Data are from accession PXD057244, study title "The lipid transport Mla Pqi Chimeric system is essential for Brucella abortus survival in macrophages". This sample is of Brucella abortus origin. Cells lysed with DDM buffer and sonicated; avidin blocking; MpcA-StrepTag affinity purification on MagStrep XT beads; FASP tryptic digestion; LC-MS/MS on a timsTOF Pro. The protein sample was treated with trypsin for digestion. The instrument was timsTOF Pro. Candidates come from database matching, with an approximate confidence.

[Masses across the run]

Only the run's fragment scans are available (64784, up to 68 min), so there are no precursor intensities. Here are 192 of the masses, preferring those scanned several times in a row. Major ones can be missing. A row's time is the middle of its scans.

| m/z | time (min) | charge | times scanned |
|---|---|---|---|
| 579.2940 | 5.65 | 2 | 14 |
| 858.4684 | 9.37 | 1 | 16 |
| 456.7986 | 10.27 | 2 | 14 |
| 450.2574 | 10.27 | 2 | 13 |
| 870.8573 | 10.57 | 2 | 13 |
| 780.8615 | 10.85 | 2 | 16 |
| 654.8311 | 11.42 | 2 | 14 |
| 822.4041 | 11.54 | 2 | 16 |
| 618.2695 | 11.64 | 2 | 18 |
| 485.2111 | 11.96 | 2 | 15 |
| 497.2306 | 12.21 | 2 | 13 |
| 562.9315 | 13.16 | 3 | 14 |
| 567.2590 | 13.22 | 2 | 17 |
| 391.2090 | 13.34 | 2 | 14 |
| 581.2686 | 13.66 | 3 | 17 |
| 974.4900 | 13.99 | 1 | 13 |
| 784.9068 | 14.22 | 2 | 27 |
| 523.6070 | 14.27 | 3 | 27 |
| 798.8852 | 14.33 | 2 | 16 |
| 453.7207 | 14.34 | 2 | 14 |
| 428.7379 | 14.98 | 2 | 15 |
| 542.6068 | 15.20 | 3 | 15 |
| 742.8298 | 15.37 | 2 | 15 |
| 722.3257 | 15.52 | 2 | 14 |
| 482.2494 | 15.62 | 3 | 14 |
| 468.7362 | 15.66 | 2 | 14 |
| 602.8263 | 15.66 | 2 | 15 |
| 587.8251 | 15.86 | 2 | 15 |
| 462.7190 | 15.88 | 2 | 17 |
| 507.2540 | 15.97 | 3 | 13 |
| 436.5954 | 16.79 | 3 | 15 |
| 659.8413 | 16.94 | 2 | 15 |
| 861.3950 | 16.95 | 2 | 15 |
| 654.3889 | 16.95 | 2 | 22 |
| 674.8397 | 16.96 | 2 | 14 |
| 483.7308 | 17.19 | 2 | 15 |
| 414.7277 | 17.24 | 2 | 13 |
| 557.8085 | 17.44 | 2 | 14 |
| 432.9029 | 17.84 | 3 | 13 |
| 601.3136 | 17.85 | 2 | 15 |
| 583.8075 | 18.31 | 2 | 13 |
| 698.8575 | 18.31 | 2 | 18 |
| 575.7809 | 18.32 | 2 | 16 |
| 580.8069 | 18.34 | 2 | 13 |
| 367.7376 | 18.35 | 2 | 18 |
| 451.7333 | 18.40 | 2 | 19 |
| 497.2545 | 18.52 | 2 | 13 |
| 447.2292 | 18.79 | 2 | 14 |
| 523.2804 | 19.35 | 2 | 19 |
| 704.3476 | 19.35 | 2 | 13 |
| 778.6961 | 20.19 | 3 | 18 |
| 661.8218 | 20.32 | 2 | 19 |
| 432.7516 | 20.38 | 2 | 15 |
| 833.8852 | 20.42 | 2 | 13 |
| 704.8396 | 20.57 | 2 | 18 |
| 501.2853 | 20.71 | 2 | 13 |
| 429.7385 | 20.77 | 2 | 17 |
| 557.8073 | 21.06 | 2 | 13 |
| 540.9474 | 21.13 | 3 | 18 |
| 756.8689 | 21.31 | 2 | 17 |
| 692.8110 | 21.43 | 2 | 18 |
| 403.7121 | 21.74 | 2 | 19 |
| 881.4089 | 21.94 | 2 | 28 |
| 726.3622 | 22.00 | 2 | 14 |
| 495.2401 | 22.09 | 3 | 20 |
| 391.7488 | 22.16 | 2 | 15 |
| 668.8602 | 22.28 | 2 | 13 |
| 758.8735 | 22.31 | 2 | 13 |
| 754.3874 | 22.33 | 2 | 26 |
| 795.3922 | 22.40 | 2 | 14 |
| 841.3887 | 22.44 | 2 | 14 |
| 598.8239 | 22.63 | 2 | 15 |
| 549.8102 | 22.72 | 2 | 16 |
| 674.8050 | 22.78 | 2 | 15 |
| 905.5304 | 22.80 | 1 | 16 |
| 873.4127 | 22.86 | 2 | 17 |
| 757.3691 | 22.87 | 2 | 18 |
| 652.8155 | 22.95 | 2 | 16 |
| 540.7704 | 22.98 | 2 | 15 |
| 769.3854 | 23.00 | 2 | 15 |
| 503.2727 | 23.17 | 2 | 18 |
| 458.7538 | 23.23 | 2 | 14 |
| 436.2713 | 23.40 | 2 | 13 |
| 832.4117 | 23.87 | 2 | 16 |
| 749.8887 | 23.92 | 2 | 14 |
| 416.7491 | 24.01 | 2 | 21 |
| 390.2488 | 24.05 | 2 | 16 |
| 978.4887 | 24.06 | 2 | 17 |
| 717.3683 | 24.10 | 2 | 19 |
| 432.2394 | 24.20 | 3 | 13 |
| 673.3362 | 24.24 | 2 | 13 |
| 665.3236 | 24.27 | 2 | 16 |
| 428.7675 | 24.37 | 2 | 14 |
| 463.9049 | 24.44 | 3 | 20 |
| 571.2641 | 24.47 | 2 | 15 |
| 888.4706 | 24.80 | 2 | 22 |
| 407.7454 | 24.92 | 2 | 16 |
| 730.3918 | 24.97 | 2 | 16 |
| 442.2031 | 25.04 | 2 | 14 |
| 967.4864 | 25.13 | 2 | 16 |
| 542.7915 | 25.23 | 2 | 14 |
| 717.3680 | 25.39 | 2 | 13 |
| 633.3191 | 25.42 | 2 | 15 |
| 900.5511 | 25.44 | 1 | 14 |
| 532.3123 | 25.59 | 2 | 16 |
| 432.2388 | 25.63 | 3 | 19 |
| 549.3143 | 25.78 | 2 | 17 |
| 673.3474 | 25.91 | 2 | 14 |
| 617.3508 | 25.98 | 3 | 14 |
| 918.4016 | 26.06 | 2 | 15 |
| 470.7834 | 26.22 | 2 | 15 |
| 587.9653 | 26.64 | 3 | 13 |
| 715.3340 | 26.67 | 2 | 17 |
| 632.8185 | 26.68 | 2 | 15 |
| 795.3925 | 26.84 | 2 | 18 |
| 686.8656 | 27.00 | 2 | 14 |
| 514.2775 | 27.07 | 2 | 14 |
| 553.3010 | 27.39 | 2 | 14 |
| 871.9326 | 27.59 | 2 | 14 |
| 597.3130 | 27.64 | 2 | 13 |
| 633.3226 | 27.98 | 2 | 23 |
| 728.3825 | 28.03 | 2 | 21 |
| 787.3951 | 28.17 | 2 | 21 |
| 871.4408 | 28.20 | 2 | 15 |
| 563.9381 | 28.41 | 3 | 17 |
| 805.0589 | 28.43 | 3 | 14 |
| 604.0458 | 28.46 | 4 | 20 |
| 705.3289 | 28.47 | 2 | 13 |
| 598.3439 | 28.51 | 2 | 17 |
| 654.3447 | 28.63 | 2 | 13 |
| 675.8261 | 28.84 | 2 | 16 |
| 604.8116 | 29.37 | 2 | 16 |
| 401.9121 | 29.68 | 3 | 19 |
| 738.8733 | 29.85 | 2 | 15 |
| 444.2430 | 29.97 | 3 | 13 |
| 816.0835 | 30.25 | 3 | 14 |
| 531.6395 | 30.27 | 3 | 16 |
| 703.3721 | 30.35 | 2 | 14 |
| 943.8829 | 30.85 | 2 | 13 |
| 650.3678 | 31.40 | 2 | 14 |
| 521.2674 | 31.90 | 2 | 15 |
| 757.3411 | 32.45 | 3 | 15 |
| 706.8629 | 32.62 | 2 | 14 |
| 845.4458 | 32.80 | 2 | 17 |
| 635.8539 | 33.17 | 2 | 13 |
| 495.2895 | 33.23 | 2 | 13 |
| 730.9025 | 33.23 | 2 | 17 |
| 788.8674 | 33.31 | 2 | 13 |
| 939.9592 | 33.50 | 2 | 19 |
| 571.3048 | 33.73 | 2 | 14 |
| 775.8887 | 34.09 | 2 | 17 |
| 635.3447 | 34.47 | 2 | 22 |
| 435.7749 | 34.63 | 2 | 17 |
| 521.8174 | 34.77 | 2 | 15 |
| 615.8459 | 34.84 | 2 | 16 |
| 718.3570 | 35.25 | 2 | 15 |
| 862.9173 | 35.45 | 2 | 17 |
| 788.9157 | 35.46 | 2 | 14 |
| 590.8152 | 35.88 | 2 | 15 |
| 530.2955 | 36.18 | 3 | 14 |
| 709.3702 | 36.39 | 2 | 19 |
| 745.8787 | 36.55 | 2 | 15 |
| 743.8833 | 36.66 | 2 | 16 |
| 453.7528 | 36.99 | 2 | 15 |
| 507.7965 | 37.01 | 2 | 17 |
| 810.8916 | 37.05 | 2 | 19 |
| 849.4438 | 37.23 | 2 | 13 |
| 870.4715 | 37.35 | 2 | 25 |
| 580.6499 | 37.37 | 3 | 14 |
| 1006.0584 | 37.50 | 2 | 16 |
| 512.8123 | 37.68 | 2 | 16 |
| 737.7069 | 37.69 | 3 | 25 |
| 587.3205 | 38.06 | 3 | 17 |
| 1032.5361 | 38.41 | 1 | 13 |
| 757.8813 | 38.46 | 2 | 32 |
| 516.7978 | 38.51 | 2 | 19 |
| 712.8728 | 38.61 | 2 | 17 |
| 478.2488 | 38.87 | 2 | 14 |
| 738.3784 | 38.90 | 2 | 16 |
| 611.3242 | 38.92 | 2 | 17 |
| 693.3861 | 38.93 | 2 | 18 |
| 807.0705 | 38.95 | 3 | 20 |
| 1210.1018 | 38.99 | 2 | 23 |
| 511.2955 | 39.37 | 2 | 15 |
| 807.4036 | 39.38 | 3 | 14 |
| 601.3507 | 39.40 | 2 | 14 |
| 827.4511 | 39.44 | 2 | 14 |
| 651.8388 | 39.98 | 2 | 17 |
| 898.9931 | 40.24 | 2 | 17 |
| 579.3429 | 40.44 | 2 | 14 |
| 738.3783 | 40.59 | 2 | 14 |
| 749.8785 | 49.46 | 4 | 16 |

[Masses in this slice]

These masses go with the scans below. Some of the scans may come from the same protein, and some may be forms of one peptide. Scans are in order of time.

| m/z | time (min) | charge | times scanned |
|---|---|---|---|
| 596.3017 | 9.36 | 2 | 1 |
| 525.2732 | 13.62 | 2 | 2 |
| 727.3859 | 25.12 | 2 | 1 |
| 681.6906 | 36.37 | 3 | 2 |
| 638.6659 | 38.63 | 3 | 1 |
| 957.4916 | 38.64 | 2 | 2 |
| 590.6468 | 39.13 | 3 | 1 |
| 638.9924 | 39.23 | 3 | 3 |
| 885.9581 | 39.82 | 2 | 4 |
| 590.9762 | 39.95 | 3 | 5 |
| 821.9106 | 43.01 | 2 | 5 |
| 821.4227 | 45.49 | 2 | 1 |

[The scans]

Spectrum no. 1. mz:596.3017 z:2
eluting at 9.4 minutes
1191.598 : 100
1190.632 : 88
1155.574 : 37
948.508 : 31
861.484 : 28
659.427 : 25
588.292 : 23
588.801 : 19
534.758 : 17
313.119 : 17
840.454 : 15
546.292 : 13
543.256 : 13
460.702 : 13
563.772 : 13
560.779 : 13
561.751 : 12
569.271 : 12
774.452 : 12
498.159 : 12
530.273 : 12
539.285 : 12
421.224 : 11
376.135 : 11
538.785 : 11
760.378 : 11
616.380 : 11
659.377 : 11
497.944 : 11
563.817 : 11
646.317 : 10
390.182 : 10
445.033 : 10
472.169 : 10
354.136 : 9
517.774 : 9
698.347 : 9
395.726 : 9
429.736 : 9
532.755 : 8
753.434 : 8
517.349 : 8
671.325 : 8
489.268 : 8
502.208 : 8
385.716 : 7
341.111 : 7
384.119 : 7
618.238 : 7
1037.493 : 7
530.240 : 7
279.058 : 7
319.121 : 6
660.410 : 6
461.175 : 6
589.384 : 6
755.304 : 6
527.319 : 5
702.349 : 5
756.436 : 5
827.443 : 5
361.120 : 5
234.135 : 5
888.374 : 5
Interpretation: DQSSDAATIKR
Confidence: 99%
Annotated peaks:
| m/z | ion |
|---|---|
| 1191.598 | precursor |
| 948.508 | y9 |
| 861.484 | y8 |
| 659.427 | y6 |
| 313.119 | b3-H2O |
| 774.452 | y7 |
| 530.273 | y10-NH3^2 |
| 539.285 | y10^2 isotope |
| 538.785 | y10^2 |
| 517.349 | y4 |
| 756.436 | y7-H2O |

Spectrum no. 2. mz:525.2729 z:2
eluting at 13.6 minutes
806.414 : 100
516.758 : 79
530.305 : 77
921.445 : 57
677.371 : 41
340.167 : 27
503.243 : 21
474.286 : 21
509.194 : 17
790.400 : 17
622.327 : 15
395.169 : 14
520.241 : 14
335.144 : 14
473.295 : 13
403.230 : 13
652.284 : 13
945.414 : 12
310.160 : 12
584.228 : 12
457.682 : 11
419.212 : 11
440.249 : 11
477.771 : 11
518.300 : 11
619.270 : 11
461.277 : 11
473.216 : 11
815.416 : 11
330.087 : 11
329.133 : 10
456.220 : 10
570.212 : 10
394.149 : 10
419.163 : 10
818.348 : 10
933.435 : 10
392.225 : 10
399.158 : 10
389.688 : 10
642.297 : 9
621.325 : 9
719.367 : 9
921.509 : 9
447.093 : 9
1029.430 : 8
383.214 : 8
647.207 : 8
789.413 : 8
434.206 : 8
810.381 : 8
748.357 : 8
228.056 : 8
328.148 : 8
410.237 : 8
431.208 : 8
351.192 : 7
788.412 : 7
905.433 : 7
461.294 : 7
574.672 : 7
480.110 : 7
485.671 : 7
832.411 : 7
Interpretation: KDEFGVAQR
Confidence: 99%
Annotated peaks:
| m/z | ion |
|---|---|
| 806.414 | y7 |
| 516.758 | precursor-NH3^2 |
| 530.305 | y5 |
| 921.445 | y8 |
| 677.371 | y6 |
| 520.241 | b4 |
| 788.412 | y7-H2O |

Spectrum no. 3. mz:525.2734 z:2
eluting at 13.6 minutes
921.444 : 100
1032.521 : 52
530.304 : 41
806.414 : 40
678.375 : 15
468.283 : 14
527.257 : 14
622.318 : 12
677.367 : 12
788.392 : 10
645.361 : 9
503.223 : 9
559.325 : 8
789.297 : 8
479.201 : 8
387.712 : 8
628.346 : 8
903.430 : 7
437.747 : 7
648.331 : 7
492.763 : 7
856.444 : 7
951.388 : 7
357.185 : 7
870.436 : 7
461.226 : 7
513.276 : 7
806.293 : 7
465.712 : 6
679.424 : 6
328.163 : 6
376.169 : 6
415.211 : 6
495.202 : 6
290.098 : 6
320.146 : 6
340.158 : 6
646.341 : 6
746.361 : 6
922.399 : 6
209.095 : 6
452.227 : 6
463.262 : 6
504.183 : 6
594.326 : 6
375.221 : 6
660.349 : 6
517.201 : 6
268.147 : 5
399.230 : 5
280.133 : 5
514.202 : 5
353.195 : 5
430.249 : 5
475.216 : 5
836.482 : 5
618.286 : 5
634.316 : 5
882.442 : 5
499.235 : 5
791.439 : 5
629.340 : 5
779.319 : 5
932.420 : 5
Same precursor as scan 2 and at about the same time. The peaks in common include scan 2's y5, y6, y7 and y8.
Interpretation: KDEFGVAQR
Confidence: 99%
Annotated peaks:
| m/z | ion |
|---|---|
| 921.444 | y8 |
| 530.304 | y5 |
| 806.414 | y7 |
| 677.367 | y6 |
| 788.392 | y7-H2O |
| 903.430 | y8-H2O |
| 357.185 | y3-NH3 |
| 461.226 | y8^2 |
| 513.276 | y5-NH3 |
| 452.227 | y8-H2O^2 |
| 660.349 | y6-NH3 |
| 280.133 | b5-H2O^2 |

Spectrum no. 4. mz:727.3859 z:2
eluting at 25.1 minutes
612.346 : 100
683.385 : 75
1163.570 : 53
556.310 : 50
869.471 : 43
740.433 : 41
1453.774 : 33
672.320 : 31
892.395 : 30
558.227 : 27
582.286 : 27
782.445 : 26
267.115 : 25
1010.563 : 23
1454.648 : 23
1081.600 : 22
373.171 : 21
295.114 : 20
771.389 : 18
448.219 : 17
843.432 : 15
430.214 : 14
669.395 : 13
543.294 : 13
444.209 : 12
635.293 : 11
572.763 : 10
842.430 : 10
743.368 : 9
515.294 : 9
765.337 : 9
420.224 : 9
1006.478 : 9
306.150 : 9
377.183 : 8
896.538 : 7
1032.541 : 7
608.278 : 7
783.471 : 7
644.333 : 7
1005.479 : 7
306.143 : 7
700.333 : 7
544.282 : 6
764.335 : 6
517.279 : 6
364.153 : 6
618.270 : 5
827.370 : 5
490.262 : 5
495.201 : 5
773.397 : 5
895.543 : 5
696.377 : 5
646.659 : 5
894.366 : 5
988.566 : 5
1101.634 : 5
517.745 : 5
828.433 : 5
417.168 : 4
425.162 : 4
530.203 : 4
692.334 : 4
Interpretation: no confident match
Several fragments fit a peptide of similar m/z: SAFAALQEGQM[Oxidation]QR [z=2] - b3 306.143, b4 377.183, b5 448.219, y5 635.293, y6 764.335, y7 892.395, y8 1005.479

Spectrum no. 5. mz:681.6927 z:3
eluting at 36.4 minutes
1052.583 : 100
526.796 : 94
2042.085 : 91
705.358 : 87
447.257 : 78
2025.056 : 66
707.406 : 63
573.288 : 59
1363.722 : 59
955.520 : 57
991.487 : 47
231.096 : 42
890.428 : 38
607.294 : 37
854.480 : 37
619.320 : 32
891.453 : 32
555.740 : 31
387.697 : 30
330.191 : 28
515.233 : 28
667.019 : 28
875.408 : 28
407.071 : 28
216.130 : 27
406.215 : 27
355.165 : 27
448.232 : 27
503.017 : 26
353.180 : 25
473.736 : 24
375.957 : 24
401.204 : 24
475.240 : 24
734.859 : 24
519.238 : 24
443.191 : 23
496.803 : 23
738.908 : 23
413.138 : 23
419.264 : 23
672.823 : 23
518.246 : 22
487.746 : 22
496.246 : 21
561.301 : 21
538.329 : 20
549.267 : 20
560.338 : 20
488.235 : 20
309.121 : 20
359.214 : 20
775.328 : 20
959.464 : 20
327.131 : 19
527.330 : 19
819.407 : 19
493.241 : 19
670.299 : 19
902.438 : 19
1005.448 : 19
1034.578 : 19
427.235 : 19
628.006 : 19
Interpretation: GSKEFGVNATPTFFIN[Deamidated]GKK
Confidence: 30%
Annotated peaks:
| m/z | ion |
|---|---|
| 1052.583 | y9 |
| 526.796 | y9^2 |
| 705.358 | b7 |
| 447.257 | y4 |
| 707.406 | y6 |
| 955.520 | y8 |
| 991.487 | b10 |
| 890.428 | b9 |
| 854.480 | y7 |
| 353.180 | b7^2 |
| 401.204 | b8-H2O^2 |
| 738.908 | y14-H2O^2 |
| 496.246 | b10^2 |
| 549.267 | b5 |
| 560.338 | y5 |
| 819.407 | b8 |
| 493.241 | int(PTFF) |
| 1034.578 | y9-H2O |

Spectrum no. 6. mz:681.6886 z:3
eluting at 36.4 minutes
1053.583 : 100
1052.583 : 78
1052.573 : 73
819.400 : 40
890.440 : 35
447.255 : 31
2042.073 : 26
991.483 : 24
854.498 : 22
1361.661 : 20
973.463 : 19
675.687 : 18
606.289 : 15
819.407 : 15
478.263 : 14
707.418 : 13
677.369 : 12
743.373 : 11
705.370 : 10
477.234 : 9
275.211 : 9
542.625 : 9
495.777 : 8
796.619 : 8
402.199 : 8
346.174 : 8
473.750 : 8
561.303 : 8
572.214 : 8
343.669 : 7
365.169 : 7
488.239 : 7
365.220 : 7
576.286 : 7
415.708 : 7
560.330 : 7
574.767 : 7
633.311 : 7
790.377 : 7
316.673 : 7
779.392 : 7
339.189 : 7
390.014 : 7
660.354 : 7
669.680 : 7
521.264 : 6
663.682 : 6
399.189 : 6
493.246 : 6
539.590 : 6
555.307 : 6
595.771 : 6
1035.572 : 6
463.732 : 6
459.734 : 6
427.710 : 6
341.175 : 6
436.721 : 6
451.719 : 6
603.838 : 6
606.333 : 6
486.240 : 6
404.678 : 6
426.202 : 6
Interpretation: GSKEFGVNATPTFFIN[Deamidated]GKK
Confidence: 80%
Annotated peaks:
| m/z | ion |
|---|---|
| 1052.573 | y9 |
| 819.400 | b8 |
| 890.440 | b9 |
| 447.255 | y4 |
| 991.483 | b10 |
| 973.463 | b10-H2O |
| 675.687 | precursor-H2O^3 |
| 606.289 | b6 |
| 478.263 | y8^2 |
| 707.418 | y6 |
| 705.370 | b7 |
| 275.211 | y2 |
| 402.199 | b4 |
| 346.174 | int(PTF) |
| 560.330 | y5 |
| 493.246 | int(PTFF) |
| 436.721 | b9-H2O^2 |
| 603.838 | y11-H2O^2 |
| 606.333 | int(PTFFI) |

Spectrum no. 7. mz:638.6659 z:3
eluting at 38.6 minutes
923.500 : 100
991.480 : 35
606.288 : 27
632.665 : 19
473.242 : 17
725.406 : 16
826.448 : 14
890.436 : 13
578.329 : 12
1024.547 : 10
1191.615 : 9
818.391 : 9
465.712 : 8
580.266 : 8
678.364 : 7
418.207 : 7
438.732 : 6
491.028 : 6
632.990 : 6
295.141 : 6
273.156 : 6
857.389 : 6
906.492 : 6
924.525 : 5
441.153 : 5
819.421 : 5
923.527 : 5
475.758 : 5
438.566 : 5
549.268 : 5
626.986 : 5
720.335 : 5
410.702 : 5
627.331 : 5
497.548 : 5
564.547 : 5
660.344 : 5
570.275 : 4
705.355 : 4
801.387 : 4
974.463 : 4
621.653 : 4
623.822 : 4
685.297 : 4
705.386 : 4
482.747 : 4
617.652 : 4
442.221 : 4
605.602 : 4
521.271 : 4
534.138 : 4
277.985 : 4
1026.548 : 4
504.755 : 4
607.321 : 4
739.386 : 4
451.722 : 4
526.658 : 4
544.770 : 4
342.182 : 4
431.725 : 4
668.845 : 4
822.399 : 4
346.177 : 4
Interpretation: GSKEFGVNATPTFFINGK
Confidence: 99%
Annotated peaks:
| m/z | ion |
|---|---|
| 923.500 | y8 |
| 991.480 | b10 |
| 606.288 | b6 |
| 632.665 | precursor-H2O^3 |
| 725.406 | y6 |
| 826.448 | y7 |
| 890.436 | b9 |
| 578.329 | y5 |
| 1024.547 | y9 |
| 1191.615 | y11-H2O |
| 418.207 | int(FGVN) |
| 632.990 | precursor-NH3^3 |
| 273.156 | b3 |
| 549.268 | b5 |
| 705.355 | b7 |
| 801.387 | b8-H2O |
| 974.463 | b10-NH3 |
| 521.271 | a5 |
| 544.770 | b11^2 |
| 346.177 | int(PTF) |

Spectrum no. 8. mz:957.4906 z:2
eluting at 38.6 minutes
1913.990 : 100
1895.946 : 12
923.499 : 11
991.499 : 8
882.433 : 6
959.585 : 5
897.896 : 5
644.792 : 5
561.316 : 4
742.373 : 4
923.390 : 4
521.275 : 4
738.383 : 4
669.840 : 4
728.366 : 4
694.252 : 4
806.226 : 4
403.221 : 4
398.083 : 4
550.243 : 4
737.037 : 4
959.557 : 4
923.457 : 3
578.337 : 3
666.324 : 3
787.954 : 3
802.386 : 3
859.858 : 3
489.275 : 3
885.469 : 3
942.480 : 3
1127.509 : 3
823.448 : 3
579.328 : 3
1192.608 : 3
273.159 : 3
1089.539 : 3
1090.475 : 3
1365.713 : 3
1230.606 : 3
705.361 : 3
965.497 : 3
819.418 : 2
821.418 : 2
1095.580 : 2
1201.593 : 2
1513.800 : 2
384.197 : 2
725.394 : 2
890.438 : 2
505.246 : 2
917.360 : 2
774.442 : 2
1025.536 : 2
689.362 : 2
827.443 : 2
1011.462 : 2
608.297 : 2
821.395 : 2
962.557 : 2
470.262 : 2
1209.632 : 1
Same neutral mass as scan 7, in a different charge state and at about the same time. The peaks in common include that scan's b3, b7, b9, b10, y5, y6 and y8.
Interpretation: GSKEFGVNATPTFFINGK
Confidence: 99%
Annotated peaks:
| m/z | ion |
|---|---|
| 1913.990 | precursor |
| 923.499 | y8 |
| 991.499 | b10 |
| 742.373 | b14^2 |
| 578.337 | y5 |
| 802.386 | b8-NH3 |
| 885.469 | y16^2 |
| 1192.608 | y11-NH3 |
| 273.159 | b3 |
| 1365.713 | y13 |
| 705.361 | b7 |
| 821.418 | y15^2 |
| 1095.580 | y10 |
| 725.394 | y6 |
| 890.438 | b9 |
| 1209.632 | y11 |

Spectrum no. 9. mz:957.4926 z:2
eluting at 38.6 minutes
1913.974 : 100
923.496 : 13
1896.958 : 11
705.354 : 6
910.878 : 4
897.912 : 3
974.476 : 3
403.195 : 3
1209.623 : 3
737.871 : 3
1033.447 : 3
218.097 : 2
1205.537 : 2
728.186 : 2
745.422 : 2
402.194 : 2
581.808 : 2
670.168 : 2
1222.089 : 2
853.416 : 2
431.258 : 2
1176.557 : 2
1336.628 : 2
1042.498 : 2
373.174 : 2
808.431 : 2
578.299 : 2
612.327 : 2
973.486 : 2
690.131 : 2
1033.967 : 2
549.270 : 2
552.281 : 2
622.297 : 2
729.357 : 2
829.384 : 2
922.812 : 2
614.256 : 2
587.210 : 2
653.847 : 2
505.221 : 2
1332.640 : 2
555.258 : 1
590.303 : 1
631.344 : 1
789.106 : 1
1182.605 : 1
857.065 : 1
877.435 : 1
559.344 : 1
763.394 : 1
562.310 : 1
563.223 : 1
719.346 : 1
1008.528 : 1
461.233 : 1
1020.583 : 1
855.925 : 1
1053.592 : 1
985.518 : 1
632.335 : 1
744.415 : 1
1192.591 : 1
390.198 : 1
Same precursor as scan 8 and at about the same time. The peaks in common include scan 8's b7, y8 and y11.
Interpretation: GSKEFGVNATPTFFINGK
Confidence: 90%
Annotated peaks:
| m/z | ion |
|---|---|
| 1913.974 | precursor |
| 923.496 | y8 |
| 705.354 | b7 |
| 1209.623 | y11 |
| 402.194 | b4 |
| 431.258 | y4 |
| 1336.628 | b13 |
| 808.431 | y7-H2O |
| 973.486 | b10-H2O |
| 549.270 | b5 |
| 855.925 | b16^2 |
| 1192.591 | y11-NH3 |

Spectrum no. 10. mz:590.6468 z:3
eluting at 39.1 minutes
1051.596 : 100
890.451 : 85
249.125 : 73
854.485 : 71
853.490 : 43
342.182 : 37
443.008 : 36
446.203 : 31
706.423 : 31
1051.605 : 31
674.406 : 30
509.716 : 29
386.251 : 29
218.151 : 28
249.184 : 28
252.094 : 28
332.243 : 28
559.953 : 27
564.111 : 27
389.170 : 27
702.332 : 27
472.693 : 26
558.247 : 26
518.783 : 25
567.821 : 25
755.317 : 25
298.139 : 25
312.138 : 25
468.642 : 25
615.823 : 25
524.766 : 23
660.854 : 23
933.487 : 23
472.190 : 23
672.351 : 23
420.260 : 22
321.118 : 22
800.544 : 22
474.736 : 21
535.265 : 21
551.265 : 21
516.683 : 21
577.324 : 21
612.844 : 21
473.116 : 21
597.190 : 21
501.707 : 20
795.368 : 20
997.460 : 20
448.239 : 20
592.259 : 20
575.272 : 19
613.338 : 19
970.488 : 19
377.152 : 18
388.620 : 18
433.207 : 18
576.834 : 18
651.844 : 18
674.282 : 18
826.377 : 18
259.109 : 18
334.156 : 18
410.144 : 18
Interpretation: EFGVNATPTFFINGKK
Confidence: 90%
Annotated peaks:
| m/z | ion |
|---|---|
| 1051.596 | y9 |
| 249.125 | a2 |
| 853.490 | y7 |
| 706.423 | y6 |
| 567.821 | y10-H2O^2 |
| 660.854 | y12-NH3^2 |
| 433.207 | b4 |
| 259.109 | b2-H2O |

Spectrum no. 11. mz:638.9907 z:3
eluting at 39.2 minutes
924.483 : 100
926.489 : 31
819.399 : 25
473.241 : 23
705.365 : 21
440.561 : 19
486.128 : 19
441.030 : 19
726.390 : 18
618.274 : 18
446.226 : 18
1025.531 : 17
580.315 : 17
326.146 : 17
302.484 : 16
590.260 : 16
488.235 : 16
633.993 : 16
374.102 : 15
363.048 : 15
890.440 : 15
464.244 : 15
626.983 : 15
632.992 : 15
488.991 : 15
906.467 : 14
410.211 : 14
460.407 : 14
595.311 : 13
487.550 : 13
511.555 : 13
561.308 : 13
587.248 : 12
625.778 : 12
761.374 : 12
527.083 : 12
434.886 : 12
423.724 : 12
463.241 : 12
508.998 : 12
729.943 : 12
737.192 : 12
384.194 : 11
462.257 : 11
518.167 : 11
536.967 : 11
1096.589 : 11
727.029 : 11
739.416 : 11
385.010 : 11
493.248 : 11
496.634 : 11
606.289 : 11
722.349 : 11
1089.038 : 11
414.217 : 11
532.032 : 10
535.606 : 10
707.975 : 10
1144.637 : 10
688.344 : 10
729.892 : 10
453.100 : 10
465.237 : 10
Against scan 7, the neutral mass is about 0.97 Da heavier. Recurring here: that scan's b6, b7 and b9. Shifted by that mass: that scan's y6 to 726.390, y8 to 924.483, y9 to 1025.531.
Interpretation: GSKEFGVNATPTFFIN[Deamidated]GK
Confidence: 80%
Annotated peaks:
| m/z | ion |
|---|---|
| 924.483 | y8 |
| 819.399 | b8 |
| 705.365 | b7 |
| 726.390 | y6 |
| 1025.531 | y9 |
| 890.440 | b9 |
| 632.992 | precursor-H2O^3 |
| 906.467 | y8-H2O |
| 410.211 | b8^2 |
| 384.194 | b4-H2O |
| 1096.589 | y10 |
| 493.248 | int(PTFF) |
| 606.289 | b6 |
| 414.217 | y7^2 |
| 688.344 | b7-NH3 |

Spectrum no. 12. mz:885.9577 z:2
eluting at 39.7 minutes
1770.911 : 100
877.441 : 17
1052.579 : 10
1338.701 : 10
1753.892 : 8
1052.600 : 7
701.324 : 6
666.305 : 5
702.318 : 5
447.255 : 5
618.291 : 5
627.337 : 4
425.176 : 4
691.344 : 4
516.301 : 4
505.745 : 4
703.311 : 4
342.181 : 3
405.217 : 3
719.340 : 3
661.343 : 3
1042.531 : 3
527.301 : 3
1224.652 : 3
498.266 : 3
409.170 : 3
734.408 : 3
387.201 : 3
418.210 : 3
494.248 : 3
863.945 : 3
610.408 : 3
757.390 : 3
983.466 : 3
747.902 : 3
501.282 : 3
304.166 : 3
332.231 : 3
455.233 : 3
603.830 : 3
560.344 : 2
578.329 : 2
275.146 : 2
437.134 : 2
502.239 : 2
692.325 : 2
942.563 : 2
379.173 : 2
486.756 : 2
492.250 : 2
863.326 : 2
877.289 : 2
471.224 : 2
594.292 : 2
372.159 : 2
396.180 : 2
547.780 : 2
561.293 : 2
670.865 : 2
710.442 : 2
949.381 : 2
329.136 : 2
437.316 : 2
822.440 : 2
Interpretation: EFGVNATPTFFIN[Deamidated]GKK
Confidence: 90%
Annotated peaks:
| m/z | ion |
|---|---|
| 1770.911 | precursor |
| 877.441 | precursor-NH3^2 |
| 1052.579 | y9 |
| 1338.701 | y12 |
| 701.324 | b7-H2O |
| 702.318 | b7-NH3 |
| 447.255 | y4 |
| 618.291 | b6 |
| 691.344 | a7 |
| 719.340 | b7 |
| 661.343 | y12-NH3^2 |
| 1224.652 | y11 |
| 418.210 | int(FGVN) |
| 747.902 | y14^2 |
| 304.166 | int(FGV) |
| 332.231 | y3 |
| 603.830 | y11-H2O^2 |
| 560.344 | y5 |

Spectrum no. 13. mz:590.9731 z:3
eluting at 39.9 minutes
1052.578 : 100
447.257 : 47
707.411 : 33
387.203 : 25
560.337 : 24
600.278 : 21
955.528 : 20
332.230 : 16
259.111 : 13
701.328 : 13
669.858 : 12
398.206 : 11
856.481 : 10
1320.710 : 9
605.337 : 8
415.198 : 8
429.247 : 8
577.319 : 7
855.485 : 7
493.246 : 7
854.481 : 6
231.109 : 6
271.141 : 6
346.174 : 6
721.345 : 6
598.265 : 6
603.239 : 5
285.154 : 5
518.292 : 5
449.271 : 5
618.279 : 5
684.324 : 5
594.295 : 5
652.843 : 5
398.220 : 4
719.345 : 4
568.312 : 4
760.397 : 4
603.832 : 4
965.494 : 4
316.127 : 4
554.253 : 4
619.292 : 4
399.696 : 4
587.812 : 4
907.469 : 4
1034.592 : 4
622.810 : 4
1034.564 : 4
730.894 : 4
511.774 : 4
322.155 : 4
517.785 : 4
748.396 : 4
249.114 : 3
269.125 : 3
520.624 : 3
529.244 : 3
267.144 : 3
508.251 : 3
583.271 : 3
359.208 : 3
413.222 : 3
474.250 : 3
The same neutral mass as scan 12, in a different charge state and at about the same time. Recurring here: scan 12's b7, y3, y4, y5 and y9.
Interpretation: EFGVNATPTFFIN[Deamidated]GKK
Confidence: 98%
Annotated peaks:
| m/z | ion |
|---|---|
| 1052.578 | y9 |
| 447.257 | y4 |
| 707.411 | y6 |
| 560.337 | y5 |
| 600.278 | b6-H2O |
| 955.528 | y8 |
| 332.230 | y3 |
| 259.111 | b2-H2O |
| 701.328 | b7-H2O |
| 669.858 | y12^2 |
| 1320.710 | y12-H2O |
| 415.198 | b4-H2O |
| 429.247 | y4-H2O |
| 577.319 | y10^2 |
| 855.485 | y7 isotope |
| 493.246 | int(PTFF) |
| 854.481 | y7 |
| 271.141 | int(GVN) |
| 346.174 | int(PTF) |
| 285.154 | int(VNA) |
| 719.345 | b7 |
| 568.312 | y10-H2O^2 |
| 603.832 | y11-H2O^2 |
| 316.127 | b3-H2O |
| 1034.564 | y9-H2O |
| 517.785 | y9-H2O^2 |
| 529.244 | b5-H2O |

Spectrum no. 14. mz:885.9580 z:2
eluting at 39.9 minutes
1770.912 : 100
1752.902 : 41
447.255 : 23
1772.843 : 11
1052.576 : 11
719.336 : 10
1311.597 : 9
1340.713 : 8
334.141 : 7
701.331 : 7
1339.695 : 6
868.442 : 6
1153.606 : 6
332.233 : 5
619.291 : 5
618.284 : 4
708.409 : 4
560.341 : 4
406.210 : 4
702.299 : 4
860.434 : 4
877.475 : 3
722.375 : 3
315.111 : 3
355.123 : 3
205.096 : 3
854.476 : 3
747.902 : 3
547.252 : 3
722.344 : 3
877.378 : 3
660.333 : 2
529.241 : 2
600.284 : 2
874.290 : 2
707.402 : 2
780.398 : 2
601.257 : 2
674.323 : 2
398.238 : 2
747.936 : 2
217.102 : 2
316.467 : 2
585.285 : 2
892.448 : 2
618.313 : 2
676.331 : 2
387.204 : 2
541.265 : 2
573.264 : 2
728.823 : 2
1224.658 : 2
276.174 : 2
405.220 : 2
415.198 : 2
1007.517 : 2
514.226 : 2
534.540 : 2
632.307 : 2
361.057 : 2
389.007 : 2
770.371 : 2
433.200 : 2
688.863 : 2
The same precursor as scan 12 and at about the same time. The peaks in common include scan 12's b6, b7, y3, y4, y5, y9, y11 and y14^2.
Interpretation: EFGVNATPTFFIN[Deamidated]GKK
Confidence: 98%
Annotated peaks:
| m/z | ion |
|---|---|
| 1770.912 | precursor |
| 447.255 | y4 |
| 1052.576 | y9 |
| 719.336 | b7 |
| 334.141 | b3 |
| 701.331 | b7-H2O |
| 1153.606 | y10 |
| 332.233 | y3 |
| 618.284 | b6 |
| 560.341 | y5 |
| 702.299 | b7-NH3 |
| 854.476 | y7 |
| 747.902 | y14^2 |
| 547.252 | b5 |
| 529.241 | b5-H2O |
| 600.284 | b6-H2O |
| 707.402 | y6 |
| 601.257 | b6-NH3 |
| 1224.658 | y11 |
| 415.198 | b4-H2O |
| 433.200 | b4 |

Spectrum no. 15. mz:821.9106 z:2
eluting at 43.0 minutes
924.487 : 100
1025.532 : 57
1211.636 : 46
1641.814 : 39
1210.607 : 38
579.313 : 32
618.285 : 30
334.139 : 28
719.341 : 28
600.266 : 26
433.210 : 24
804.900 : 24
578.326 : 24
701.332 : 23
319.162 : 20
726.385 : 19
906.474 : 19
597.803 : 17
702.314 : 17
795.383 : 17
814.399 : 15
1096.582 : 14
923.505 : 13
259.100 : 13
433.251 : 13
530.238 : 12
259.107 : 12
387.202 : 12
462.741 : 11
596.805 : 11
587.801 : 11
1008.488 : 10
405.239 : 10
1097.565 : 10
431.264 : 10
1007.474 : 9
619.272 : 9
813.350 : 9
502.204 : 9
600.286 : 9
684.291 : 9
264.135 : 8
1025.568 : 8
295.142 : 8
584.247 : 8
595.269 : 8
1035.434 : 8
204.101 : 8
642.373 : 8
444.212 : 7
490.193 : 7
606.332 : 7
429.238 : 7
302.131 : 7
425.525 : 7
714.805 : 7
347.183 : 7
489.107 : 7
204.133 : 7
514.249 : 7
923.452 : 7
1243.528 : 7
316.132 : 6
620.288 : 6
Compared with scan 13, this peptide measures about 128.09 Da lighter. Shared peaks include that scan's b7. Moved by the same mass: scan 13's y3 to 204.133 (y2 here), y4 to 319.162 (y3 here), y6 to 579.313 (y5 here), y7 to 726.385 (y6 here), y9 to 924.487 (y8 here).
Interpretation: EFGVNATPTFFIN[Deamidated]GK
Confidence: 95%
Annotated peaks:
| m/z | ion |
|---|---|
| 924.487 | y8 |
| 1025.532 | y9 |
| 1210.607 | y11 |
| 579.313 | y5 |
| 618.285 | b6 |
| 334.139 | b3 |
| 719.341 | b7 |
| 433.210 | b4 |
| 701.332 | b7-H2O |
| 319.162 | y3 |
| 726.385 | y6 |
| 906.474 | y8-H2O |
| 702.314 | b7-NH3 |
| 1096.582 | y10 |
| 259.107 | b2-H2O |
| 462.741 | y8^2 |
| 596.805 | y11-H2O^2 |
| 1008.488 | y9-NH3 |
| 600.286 | b6-H2O |
| 295.142 | int(FF) |
| 606.332 | int(PTFFI) |
| 302.131 | y3-NH3 |
| 204.133 | y2 |
| 316.132 | b3-H2O |

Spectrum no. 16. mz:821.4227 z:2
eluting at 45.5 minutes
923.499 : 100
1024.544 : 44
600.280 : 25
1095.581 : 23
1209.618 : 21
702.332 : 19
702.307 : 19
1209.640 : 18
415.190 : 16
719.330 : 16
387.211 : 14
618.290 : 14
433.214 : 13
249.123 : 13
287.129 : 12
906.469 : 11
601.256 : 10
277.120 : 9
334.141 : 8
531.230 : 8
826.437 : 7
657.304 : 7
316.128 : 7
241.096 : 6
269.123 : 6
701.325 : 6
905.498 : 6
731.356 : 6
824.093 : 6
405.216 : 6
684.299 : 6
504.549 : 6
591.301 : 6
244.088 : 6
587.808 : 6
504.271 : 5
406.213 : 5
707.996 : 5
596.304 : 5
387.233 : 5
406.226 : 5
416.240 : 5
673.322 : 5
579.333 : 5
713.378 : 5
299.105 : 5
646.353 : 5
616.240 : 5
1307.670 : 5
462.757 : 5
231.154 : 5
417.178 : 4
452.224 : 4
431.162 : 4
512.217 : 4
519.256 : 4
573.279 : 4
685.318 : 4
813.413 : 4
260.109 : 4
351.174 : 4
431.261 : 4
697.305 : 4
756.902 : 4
Relative to scan 15, this peptide measures about 0.98 Da lighter. Recurring here: scan 15's b3, b4, b6 and b7. Shifted by that mass: scan 15's y8 to 923.499, y9 to 1024.544, y11 to 1209.618.
Interpretation: EFGVNATPTFFINGK
Confidence: 99%
Annotated peaks:
| m/z | ion |
|---|---|
| 923.499 | y8 |
| 1024.544 | y9 |
| 600.280 | b6-H2O |
| 1095.581 | y10 |
| 1209.618 | y11 |
| 702.307 | b7-NH3 |
| 415.190 | b4-H2O |
| 719.330 | b7 |
| 618.290 | b6 |
| 433.214 | b4 |
| 249.123 | a2 |
| 906.469 | y8-NH3 |
| 601.256 | b6-NH3 |
| 277.120 | b2 |
| 334.141 | b3 |
| 826.437 | y7 |
| 316.128 | b3-H2O |
| 701.325 | b7-H2O |
| 905.498 | y8-H2O |
| 405.216 | y7-NH3^2 |
| 504.271 | y9-NH3^2 |
| 596.304 | y11-H2O^2 |
| 431.261 | y4 |
| 756.902 | y14^2 |

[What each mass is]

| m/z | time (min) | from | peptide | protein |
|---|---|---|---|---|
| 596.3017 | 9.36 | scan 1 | DQSSDAATIKR | histidine kinase (Q57F81) |
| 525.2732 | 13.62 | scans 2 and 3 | KDEFGVAQR | histidine kinase (Q57F81) |
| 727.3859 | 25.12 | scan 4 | unknown | - |
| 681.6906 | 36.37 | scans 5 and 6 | GSKEFGVNATPTFFIN[Deamidated]GKK (uncertain) | Twin-arginine translocation signal domain protein (Q57EM5), if the peptide is right |
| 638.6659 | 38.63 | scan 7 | GSKEFGVNATPTFFINGK | Twin-arginine translocation signal domain protein (Q57EM5) |
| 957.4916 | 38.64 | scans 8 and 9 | GSKEFGVNATPTFFINGK | Twin-arginine translocation signal domain protein (Q57EM5) |
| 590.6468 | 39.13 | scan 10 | EFGVNATPTFFINGKK | Twin-arginine translocation signal domain protein (Q57EM5) |
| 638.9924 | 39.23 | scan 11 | GSKEFGVNATPTFFIN[Deamidated]GK (uncertain) | Twin-arginine translocation signal domain protein (Q57EM5), if the peptide is right |
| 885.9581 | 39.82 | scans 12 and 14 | EFGVNATPTFFIN[Deamidated]GKK | Twin-arginine translocation signal domain protein (Q57EM5) |
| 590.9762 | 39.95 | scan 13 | EFGVNATPTFFIN[Deamidated]GKK | Twin-arginine translocation signal domain protein (Q57EM5) |
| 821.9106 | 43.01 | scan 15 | EFGVNATPTFFIN[Deamidated]GK | Twin-arginine translocation signal domain protein (Q57EM5) |
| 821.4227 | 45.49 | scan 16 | EFGVNATPTFFINGK | Twin-arginine translocation signal domain protein (Q57EM5) |

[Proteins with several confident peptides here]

- Scans 1, 2 and 3: 2 peptides of histidine kinase (BruAb1_0300, Q57F81). These scans cover residues 276-284 and 434-444 of its 541 residues.
- Scans 7, 8, 9, 10, 12, 13, 14, 15 and 16: 3 peptides of Twin-arginine translocation signal domain protein (BruAb1_0518, Q57EM5). These scans cover residues 181-199 of its 217 residues. Scans 5, 6 and 11 may belong here too.